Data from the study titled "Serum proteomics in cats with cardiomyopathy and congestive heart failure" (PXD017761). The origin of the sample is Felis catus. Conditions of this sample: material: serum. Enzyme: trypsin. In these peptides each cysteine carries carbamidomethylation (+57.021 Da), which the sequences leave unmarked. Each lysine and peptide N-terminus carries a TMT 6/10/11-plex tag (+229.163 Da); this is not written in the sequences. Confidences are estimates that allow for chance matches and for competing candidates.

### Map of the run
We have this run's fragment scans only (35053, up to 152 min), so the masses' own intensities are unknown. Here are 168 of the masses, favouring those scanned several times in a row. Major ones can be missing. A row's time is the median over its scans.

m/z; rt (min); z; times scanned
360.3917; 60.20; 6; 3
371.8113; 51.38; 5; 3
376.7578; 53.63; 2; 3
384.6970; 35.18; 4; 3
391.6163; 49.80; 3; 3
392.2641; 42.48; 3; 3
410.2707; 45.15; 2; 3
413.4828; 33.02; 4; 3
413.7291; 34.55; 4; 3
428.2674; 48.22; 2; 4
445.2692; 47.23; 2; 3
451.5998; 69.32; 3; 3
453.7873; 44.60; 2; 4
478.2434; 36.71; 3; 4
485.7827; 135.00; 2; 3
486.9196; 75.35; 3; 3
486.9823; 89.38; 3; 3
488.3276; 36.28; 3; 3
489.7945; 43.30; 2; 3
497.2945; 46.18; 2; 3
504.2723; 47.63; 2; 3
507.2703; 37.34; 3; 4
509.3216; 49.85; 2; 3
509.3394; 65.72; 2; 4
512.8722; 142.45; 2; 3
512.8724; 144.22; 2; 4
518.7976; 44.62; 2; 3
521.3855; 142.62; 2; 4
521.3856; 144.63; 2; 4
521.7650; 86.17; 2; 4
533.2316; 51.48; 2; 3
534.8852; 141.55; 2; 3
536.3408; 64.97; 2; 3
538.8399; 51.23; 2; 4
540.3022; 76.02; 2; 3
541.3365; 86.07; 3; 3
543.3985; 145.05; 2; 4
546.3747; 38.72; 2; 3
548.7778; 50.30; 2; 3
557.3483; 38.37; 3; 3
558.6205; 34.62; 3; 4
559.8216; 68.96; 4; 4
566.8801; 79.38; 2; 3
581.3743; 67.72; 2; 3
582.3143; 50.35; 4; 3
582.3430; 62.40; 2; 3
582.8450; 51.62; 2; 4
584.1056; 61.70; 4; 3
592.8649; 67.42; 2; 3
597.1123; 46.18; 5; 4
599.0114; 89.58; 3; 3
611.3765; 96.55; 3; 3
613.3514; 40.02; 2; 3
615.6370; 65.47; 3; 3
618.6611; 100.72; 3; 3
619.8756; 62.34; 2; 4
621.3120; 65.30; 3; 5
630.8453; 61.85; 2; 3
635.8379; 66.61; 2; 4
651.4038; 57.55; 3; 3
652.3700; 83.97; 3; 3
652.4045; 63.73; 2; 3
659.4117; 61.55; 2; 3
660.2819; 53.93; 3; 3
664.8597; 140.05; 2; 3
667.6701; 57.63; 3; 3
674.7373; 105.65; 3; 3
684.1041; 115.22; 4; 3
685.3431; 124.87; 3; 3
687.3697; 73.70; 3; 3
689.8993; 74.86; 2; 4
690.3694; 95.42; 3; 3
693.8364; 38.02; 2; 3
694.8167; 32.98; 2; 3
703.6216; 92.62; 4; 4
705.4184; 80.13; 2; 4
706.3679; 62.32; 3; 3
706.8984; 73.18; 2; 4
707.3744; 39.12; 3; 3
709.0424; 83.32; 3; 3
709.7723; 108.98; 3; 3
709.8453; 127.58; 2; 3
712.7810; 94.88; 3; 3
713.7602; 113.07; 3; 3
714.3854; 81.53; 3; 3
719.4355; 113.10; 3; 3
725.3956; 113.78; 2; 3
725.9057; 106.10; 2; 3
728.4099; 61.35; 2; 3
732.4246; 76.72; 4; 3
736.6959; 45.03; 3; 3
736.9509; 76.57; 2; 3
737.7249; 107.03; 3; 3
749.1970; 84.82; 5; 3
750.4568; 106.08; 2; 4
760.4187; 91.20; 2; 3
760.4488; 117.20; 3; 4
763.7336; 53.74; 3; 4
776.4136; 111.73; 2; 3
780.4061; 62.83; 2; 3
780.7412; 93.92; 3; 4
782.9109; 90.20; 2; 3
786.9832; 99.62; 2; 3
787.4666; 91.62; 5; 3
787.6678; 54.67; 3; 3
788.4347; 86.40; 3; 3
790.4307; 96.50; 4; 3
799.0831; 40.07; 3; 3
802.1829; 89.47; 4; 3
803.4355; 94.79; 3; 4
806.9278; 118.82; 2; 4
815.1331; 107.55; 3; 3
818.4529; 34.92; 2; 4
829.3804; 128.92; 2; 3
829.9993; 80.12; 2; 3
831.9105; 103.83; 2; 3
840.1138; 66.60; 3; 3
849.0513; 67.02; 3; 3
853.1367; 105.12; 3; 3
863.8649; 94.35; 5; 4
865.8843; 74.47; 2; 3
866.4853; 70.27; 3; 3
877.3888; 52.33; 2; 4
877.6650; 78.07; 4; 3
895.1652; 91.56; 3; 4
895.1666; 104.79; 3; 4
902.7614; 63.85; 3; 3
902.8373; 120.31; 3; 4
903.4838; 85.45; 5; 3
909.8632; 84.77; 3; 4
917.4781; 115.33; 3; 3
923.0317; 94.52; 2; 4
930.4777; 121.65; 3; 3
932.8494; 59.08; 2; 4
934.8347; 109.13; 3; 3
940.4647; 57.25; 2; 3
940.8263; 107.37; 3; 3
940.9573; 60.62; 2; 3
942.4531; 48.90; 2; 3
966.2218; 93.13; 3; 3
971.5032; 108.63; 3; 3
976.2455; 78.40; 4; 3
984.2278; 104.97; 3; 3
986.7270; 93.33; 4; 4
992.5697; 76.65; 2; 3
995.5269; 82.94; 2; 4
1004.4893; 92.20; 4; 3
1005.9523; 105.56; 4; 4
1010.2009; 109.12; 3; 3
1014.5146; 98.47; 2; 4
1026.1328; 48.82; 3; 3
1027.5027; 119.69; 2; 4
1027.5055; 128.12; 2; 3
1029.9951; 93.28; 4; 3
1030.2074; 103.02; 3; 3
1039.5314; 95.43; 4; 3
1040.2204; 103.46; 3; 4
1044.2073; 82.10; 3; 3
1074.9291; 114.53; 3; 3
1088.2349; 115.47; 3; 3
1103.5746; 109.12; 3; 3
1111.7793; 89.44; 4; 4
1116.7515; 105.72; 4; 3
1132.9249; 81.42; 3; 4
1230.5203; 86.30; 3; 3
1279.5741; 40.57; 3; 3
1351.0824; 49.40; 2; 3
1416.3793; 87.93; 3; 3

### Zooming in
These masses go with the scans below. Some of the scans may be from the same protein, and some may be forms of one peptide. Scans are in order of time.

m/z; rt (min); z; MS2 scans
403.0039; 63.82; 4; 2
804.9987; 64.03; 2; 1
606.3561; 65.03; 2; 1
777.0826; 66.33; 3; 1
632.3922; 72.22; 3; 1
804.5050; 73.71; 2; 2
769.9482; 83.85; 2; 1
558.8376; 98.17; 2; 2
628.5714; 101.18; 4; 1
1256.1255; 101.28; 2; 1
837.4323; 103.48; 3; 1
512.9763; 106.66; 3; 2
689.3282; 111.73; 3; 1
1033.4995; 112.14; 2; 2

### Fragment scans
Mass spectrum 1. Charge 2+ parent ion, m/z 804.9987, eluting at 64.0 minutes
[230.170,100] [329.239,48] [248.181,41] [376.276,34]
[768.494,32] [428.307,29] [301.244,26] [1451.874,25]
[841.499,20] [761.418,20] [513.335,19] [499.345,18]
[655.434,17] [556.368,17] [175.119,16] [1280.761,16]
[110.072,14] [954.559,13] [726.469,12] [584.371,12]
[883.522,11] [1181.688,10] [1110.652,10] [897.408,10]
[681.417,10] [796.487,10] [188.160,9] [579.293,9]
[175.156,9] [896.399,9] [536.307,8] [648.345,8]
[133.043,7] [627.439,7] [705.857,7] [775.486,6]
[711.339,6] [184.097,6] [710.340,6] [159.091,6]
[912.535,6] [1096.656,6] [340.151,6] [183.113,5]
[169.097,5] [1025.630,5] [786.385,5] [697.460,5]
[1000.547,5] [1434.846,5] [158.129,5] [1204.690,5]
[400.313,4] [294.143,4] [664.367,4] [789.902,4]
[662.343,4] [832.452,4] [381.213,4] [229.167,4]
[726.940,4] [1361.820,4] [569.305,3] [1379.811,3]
Assigned peaks: y1 (376.276); y2 (513.335); y3 (584.371); y4 (697.460); y5 (768.494); y6 (883.522); y7 (954.559); y9 (1110.652); y10 (1181.688); y11 (1280.761); b1 (329.239); b2 (428.307); b3 (499.345); b4 (556.368); b5 (655.434); b6 (726.469); b7 (841.499); b8 (912.535); b9 (1025.630); b10 (1096.656); a1 (301.244); a2 (400.313); a5 (627.439); precursor-NH3^2 (796.487); Imm-H (110.072); tag ion (230.170)
Peptide call: VVAGVAN[+0.9840]ALAHK
Probability correct: 99%

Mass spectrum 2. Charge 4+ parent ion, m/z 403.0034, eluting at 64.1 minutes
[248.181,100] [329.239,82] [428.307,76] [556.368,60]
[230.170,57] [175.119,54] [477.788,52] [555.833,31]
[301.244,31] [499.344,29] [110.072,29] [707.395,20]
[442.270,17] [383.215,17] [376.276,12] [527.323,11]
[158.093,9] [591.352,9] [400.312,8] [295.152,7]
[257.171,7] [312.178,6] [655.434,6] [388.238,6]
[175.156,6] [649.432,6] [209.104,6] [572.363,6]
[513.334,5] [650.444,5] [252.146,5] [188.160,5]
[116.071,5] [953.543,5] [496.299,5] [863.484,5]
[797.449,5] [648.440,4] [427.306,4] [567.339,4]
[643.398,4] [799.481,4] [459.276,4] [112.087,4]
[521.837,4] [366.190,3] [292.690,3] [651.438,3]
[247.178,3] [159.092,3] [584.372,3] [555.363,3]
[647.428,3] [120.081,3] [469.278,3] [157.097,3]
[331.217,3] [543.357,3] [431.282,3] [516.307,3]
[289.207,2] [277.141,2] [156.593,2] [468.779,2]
Same neutral mass as scan 1, in a different charge state and at about the same time. The peaks in common include scan 1's b1, b2, b3, b4, b5, y1, y2 and y3.
Assigned peaks: y1 (376.276); y2 (513.334); y2^2 (257.171); y3 (584.372); y3^2 (292.690); y8^2 (527.323); y9^2 (555.833); y10^2 (591.352); b1 (329.239); b2 (428.307); b3 (499.344); b4 (556.368); b5 (655.434); a1 (301.244); a2 (400.312); internal GV (157.097); internal AH (209.104); Imm-H (110.072); tag ion (230.170)
Peptide call: VVAGVAN[+0.9840]ALAHK
Probability correct: 95%

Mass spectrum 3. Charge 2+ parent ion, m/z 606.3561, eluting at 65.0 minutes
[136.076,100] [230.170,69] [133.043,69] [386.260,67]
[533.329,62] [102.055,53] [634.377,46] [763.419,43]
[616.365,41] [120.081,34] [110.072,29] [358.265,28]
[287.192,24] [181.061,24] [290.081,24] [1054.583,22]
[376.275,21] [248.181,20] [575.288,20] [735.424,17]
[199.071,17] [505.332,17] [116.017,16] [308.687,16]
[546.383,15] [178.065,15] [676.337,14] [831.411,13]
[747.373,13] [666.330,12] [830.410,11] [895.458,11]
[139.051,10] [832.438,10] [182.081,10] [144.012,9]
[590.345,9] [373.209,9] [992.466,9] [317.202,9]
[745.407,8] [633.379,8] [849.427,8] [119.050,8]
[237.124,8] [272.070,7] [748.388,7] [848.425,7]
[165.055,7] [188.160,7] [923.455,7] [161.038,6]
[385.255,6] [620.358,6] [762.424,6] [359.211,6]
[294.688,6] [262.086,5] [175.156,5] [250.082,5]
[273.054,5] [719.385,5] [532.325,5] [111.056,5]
Assigned peaks: none
Peptide call: not identified

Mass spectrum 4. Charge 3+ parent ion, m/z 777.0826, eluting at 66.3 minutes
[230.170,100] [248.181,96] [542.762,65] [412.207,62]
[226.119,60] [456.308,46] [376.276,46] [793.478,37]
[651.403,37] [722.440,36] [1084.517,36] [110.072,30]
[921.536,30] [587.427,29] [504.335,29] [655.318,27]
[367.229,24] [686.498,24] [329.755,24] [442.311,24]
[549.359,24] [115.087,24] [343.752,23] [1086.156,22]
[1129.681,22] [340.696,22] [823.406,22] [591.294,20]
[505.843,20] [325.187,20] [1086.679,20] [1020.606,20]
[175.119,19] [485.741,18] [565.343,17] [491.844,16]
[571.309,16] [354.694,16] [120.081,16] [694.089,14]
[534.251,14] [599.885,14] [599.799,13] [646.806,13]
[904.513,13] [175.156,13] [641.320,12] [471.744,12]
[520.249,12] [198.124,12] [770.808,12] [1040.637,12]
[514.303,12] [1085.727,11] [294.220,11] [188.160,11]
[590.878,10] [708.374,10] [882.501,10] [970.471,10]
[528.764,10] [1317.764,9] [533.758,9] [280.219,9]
Assigned peaks: y1 (376.276); y2 (504.335); y3 (651.403); y4 (722.440); y5 (793.478); y6 (921.536); y7 (1020.606); b1 (367.229); b2 (514.303); b4 (708.374); b4^2 (354.694); b5 (823.406); b5^2 (412.207); b6 (970.471); b6^2 (485.741); b7 (1084.517); b7^2 (542.762); b8^2 (591.294); b9^2 (655.318); y6-NH3 (904.513); b7-H2O^2 (533.758); b7-NH3^2 (534.251); b9-NH3^2 (646.806); internal PQ-CO (198.124); internal PQ (226.119); internal PQV (325.187); Imm-H (110.072); Imm-F (120.081); tag ion (230.170)
Peptide call: HFGHDFNPQVQAAFQK
Probability correct: 99%

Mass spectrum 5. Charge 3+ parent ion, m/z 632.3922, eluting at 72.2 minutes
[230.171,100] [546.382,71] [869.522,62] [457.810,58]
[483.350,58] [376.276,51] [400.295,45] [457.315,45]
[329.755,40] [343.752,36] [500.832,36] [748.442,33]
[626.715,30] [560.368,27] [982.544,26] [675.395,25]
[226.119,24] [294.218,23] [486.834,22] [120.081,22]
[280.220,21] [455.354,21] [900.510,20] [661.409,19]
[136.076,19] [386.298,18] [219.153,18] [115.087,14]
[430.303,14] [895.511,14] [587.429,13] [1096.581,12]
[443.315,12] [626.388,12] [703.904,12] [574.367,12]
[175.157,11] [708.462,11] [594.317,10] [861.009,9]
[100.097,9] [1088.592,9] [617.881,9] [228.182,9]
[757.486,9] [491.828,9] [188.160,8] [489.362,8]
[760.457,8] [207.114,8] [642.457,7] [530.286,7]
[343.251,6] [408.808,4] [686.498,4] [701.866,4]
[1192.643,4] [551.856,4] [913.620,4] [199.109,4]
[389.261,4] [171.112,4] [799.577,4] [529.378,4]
Assigned peaks: y1 (376.276); y2 (489.362); y3 (546.382); y4 (661.409); y5 (748.442); y6 (895.511); y7 (982.544); y8 (1096.581); b1 (587.429); b1^2 (294.218); b2 (686.498); b2^2 (343.752); b3 (799.577); b3^2 (400.295); b4 (913.620); b4^2 (457.315); b5^2 (500.832); b6^2 (574.367); b7^2 (617.881); b8^2 (675.395); b9^2 (703.904); y9-NH3 (1192.643); b5-H2O^2 (491.828); precursor-H2O^3 (626.388); precursor-NH3^3 (626.715); internal GL (171.112); Imm-F (120.081); tag ion (230.171)
Peptide call: KVLNSFSDGLK
Probability correct: 99%

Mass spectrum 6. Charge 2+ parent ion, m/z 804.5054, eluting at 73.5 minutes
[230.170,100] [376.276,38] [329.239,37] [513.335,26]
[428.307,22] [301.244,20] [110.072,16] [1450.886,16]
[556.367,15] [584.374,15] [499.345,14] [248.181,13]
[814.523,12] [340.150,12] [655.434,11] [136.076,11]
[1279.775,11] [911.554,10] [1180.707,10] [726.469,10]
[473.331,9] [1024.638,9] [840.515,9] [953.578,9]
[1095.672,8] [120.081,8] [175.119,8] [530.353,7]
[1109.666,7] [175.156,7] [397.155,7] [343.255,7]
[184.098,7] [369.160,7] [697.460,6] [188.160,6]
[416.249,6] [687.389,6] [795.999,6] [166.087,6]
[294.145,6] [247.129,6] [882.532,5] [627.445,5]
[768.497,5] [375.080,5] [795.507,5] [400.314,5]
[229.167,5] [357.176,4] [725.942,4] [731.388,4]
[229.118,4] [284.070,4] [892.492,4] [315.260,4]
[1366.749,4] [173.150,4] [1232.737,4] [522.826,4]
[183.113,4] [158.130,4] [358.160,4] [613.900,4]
Against scan 1, this peptide measures about 0.99 Da lighter. Shared peaks include scan 1's b4, b5, b6, y1, y2, y3, y4 and y5. Moved by the same mass: scan 1's b7 to 840.515, b8 to 911.554, b9 to 1024.638, b10 to 1095.672, y6 to 882.532.
Assigned peaks: y1 (376.276); y2 (513.335); y3 (584.374); y4 (697.460); y5 (768.497); y6 (882.532); y7 (953.578); y9 (1109.666); y10 (1180.707); y11 (1279.775); b1 (329.239); b2 (428.307); b3 (499.345); b4 (556.367); b5 (655.434); b6 (726.469); b7 (840.515); b8 (911.554); b9 (1024.638); b10 (1095.672); b11 (1232.737); a1 (301.244); a2 (400.314); a5 (627.445); precursor-H2O^2 (795.507); precursor-NH3^2 (795.999); Imm-H (110.072); tag ion (230.170)
Peptide call: VVAGVANALAHK
Probability correct: 99%

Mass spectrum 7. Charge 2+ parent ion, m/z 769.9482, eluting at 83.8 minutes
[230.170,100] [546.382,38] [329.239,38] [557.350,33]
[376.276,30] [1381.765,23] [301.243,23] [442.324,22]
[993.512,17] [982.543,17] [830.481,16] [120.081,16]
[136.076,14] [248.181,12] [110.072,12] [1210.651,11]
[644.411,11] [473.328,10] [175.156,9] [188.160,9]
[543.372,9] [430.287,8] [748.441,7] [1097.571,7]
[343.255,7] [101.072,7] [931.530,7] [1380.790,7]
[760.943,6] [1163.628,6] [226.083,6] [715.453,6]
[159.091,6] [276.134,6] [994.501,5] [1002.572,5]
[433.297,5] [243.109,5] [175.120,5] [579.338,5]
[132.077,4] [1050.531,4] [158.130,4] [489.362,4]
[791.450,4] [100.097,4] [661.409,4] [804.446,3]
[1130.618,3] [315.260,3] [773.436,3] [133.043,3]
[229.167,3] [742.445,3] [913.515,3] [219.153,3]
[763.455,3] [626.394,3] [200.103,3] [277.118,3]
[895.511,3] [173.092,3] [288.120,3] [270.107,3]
Relative to scan 5, this peptide measures about 356.27 Da lighter. Recurring here: that scan's y1, y2, y3, y4, y5, y6 and y7. Shifted by that mass: that scan's b4 to 557.350 (b3 here).
Assigned peaks: y1 (376.276); y2 (489.362); y3 (546.382); y4 (661.409); y5 (748.441); y6 (895.511); y7 (982.543); y8 (1097.571); y9 (1210.651); b1 (329.239); b2 (442.324); b3 (557.350); b5 (791.450); b7 (993.512); b8 (1050.531); b5-H2O (773.436); a1 (301.243); a5 (763.455); precursor-H2O^2 (760.943); Imm-F (120.081); tag ion (230.170)
Peptide call: VLN[+0.9840]SFSDGLK
Probability correct: 99%

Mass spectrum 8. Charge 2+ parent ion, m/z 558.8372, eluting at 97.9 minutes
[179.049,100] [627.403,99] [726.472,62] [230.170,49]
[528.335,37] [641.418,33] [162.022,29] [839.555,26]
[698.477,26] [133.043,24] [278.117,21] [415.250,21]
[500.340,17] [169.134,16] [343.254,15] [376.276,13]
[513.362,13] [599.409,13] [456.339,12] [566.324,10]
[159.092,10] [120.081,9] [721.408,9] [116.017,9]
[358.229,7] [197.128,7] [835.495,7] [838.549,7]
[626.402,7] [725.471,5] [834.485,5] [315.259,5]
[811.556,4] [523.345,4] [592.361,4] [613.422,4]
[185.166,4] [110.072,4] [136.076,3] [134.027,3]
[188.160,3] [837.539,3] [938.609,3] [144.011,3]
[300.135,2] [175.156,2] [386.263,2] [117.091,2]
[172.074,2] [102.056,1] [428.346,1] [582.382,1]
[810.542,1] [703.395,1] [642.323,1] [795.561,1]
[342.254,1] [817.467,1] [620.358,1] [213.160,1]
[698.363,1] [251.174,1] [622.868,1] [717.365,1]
Assigned peaks: y1 (179.049); y2 (278.117); b1 (343.254); b2 (456.339); b3 (513.362); b4 (627.403); b5 (726.472); b6 (839.555); a1 (315.259); a2 (428.346); a4 (599.409); a5 (698.477); a6 (811.556); internal VL-CO (185.166); internal VL (213.160); Imm-C(cam) (133.043); tag ion (230.170)
Peptide call: LLGNVLVC
Probability correct: 99%

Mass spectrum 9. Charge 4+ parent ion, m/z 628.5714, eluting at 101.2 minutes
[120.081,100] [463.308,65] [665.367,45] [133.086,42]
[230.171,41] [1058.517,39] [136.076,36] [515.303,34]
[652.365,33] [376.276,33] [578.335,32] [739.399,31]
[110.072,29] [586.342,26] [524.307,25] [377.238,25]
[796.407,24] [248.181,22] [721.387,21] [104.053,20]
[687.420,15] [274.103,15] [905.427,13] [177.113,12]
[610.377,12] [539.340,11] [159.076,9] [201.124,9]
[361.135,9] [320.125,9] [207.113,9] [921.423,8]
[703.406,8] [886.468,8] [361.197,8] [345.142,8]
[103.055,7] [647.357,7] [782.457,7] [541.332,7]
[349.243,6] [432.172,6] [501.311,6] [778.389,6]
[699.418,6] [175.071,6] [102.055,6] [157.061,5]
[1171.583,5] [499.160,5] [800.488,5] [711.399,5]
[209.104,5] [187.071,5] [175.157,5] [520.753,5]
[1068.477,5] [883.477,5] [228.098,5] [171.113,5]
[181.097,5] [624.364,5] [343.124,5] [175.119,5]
Assigned peaks: y1 (376.276); y2 (463.308); y3 (578.335); y4 (665.367); y5 (796.407); b1 (377.238); b2 (524.307); b3 (652.365); b4 (739.399); b5 (886.468); b7 (1058.517); y4-H2O (647.357); b4-H2O (721.387); a1 (349.243); a4 (711.399); internal SS-H2O (157.061); internal SA (159.076); internal SS (175.071); internal AD (187.071); internal LS (201.124); internal SAD (274.103); internal FGD (320.125); internal SADA (345.142); internal SSAD (361.135); Imm-M (104.053); Imm-F (120.081); tag ion (230.171)
Peptide call: FFQSFGDLSSADAIMSN[+0.9840]SK
Probability correct: 99%

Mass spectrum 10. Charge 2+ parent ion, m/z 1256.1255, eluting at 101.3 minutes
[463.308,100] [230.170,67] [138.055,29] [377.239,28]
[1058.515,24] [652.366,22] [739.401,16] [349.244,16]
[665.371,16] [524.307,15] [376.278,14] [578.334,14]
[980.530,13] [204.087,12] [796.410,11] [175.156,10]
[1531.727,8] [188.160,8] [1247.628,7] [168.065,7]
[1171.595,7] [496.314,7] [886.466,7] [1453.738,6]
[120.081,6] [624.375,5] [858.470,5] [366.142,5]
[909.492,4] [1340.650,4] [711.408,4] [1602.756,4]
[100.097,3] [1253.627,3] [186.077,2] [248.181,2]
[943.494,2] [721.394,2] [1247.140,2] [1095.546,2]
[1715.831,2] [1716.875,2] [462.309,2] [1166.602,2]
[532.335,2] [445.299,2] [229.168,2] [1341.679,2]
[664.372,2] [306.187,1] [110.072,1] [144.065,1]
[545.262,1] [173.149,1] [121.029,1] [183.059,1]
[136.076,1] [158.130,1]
Same neutral mass as scan 9, in a different charge state and at about the same time. Shared peaks include that scan's b4, b5, b7, y1, y2, y3, y4 and y5.
Assigned peaks: y1 (376.278); y2 (463.308); y3 (578.334); y4 (665.371); y5 (796.410); y6 (909.492); y7 (980.530); y8 (1095.546); y9 (1166.602); y10 (1253.627); y11 (1340.650); y12 (1453.738); b1 (377.239); b2 (524.307); b3 (652.366); b4 (739.401); b5 (886.466); b6 (943.494); b7 (1058.515); b8 (1171.595); b12 (1531.727); b13 (1602.756); b14 (1715.831); y2-H2O (445.299); b4-H2O (721.394); a1 (349.244); a2 (496.314); a3 (624.375); a4 (711.408); a5 (858.470); precursor-H2O^2 (1247.140); precursor-NH3^2 (1247.628); Imm-F (120.081); tag ion (230.170)
Peptide call: FFQSFGDLSSADAIMSN[+0.9840]SK
Probability correct: 99%

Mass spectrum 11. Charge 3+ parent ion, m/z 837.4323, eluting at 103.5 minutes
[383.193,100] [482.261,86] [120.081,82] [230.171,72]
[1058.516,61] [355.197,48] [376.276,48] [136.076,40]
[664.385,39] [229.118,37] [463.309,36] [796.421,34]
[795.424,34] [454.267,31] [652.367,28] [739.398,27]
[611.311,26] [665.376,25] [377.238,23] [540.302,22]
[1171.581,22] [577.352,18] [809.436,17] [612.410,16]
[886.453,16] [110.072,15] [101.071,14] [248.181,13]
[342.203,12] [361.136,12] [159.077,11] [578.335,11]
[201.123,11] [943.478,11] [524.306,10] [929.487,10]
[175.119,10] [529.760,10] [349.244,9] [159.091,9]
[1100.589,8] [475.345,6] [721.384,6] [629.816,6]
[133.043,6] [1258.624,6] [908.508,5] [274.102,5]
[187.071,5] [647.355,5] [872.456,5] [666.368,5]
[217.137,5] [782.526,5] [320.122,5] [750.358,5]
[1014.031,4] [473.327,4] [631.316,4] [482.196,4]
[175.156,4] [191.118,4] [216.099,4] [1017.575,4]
Compared with scan 10, this peptide measures about 0.96 Da lighter. The peaks in common include that scan's b1, b2, b3, b4, b6, b7, y1 and y2.
Assigned peaks: y1 (376.276); y2 (463.309); y3 (577.352); y4 (664.385); y5 (795.424); y6 (908.508); b1 (377.238); b2 (524.306); b3 (652.367); b4 (739.398); b6 (943.478); b7 (1058.516); b9 (1258.624); y4-NH3 (647.355); b4-H2O (721.384); a1 (349.244); internal SAD (274.102); internal FGD (320.122); internal SSAD (361.136); Imm-Q (101.071); Imm-F (120.081); tag ion (230.171); y5 M+1 (796.421)
Peptide call: FFQSFGDLSSADAIMSNSK
Probability correct: 90%

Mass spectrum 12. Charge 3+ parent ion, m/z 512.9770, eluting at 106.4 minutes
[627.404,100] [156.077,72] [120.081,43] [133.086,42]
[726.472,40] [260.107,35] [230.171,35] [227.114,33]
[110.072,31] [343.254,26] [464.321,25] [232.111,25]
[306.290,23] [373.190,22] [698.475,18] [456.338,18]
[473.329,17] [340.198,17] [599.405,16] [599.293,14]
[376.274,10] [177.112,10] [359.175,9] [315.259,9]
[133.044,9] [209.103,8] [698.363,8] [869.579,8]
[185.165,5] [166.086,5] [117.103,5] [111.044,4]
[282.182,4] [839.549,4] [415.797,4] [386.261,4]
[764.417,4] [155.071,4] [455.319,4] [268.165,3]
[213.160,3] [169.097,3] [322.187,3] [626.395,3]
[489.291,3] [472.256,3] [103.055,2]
Compared with scan 8, this peptide measures about 420.25 Da heavier. Shared peaks include scan 8's b1, b2, b4, b5 and b6. Moved by the same mass: scan 8's y1 to 599.293 (y5 here), y2 to 698.363 (y6 here).
Assigned peaks: y1 (156.077); y2 (227.114); y3 (340.198); y5 (599.293); y6 (698.363); b1 (343.254); b2 (456.338); b4 (627.404); b5 (726.472); b6 (839.549); y2-H2O (209.103); y3-H2O (322.187); a1 (315.259); a4 (599.405); a5 (698.475); internal VL-CO (185.165); internal VL (213.160); internal VC-CO (232.111); internal VC (260.107); internal VCV (359.175); internal LVC (373.190); internal VLVC (472.256); Imm-H (110.072); Imm-C(cam) (133.044); tag ion (230.171)
Peptide call: LLGNVLVCVLAH
Probability correct: 99%

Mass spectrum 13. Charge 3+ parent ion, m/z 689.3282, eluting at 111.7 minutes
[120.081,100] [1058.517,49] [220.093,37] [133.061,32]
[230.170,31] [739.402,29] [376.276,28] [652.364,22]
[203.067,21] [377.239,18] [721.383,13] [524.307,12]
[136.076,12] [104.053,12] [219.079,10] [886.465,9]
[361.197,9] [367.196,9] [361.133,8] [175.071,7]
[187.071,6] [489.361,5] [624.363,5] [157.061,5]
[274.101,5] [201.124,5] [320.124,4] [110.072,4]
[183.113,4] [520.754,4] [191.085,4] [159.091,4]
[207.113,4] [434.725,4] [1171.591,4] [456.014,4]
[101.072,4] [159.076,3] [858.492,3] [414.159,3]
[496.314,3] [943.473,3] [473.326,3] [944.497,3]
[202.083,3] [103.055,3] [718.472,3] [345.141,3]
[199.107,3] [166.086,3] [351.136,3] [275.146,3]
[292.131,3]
Relative to scan 11, this peptide measures about 444.31 Da lighter. Shared peaks include that scan's b1, b2, b3, b4, b6 and b7.
Assigned peaks: y1 (133.061); y2 (220.093); y3 (351.136); b1 (377.239); b2 (524.307); b3 (652.364); b4 (739.402); b5 (886.465); b6 (943.473); b7 (1058.517); b8 (1171.591); y2-H2O (202.083); y2-NH3 (203.067); b4-H2O (721.383); a2 (496.314); a3 (624.363); internal SS-H2O (157.061); internal SA (159.076); internal SS (175.071); internal LS-H2O (183.113); internal AD (187.071); internal MS-CO (191.085); internal LS (201.124); internal MS (219.079); internal SAD (274.101); internal SFG (292.131); internal FGD (320.124); internal SADA (345.141); internal SSAD (361.133); Imm-Q (101.072); Imm-M (104.053); Imm-F (120.081); tag ion (230.170)
Peptide call: FFQSFGDLSSADAIMSN
Probability correct: 99%

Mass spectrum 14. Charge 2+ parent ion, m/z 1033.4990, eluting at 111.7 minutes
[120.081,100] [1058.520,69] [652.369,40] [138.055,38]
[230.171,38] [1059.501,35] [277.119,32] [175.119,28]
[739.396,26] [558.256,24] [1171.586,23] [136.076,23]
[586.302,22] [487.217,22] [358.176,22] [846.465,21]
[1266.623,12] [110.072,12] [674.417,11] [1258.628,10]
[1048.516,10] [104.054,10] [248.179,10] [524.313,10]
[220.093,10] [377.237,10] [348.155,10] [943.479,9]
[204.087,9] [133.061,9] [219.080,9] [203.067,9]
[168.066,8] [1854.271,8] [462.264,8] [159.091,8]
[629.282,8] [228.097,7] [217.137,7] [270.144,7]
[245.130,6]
The same neutral mass as scan 13, at another charge and at about the same time. Shared peaks include that scan's b2, b3, b4, b6, b7, b8, y1 and y2.
Assigned peaks: y1 (133.061); y2 (220.093); b1 (377.237); b2 (524.313); b3 (652.369); b4 (739.396); b6 (943.479); b7 (1058.520); b8 (1171.586); b9 (1258.628); y2-NH3 (203.067); internal IM-CO (217.137); internal MS (219.080); internal IM (245.130); Imm-M (104.054); Imm-F (120.081); tag ion (230.171)
Peptide call: FFQSFGDLSSADAIMSN
Probability correct: 90%

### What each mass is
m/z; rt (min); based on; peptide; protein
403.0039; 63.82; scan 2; VVAGVAN[+0.9840]ALAHK; HBB (or a close relative)
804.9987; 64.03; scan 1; VVAGVAN[+0.9840]ALAHK; HBB (or a close relative)
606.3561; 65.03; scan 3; not assigned; -
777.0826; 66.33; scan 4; HFGHDFNPQVQAAFQK; HBB (or a close relative)
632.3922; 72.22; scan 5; KVLNSFSDGLK; HBB (or a close relative)
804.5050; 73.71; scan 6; VVAGVANALAHK; HBB (or a close relative)
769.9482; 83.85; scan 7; VLN[+0.9840]SFSDGLK; HBB (or a close relative)
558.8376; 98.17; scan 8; LLGNVLVC; HBB (or a close relative)
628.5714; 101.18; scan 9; FFQSFGDLSSADAIMSN[+0.9840]SK; a variant or close relative of HBB
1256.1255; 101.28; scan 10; FFQSFGDLSSADAIMSN[+0.9840]SK; a variant or close relative of HBB
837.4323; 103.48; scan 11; FFQSFGDLSSADAIMSNSK; a variant or close relative of HBB
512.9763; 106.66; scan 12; LLGNVLVCVLAH; HBB (or a close relative)
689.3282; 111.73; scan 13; FFQSFGDLSSADAIMSN; a variant or close relative of HBB
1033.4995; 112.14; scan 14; FFQSFGDLSSADAIMSN; a variant or close relative of HBB

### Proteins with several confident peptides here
- Scans 1, 2, 4, 5, 6, 7, 8, 9, 10, 11, 12, 13 and 14: 8 peptides of Hemoglobin subunit beta-A/B (HBB, P07412) or of its close relatives.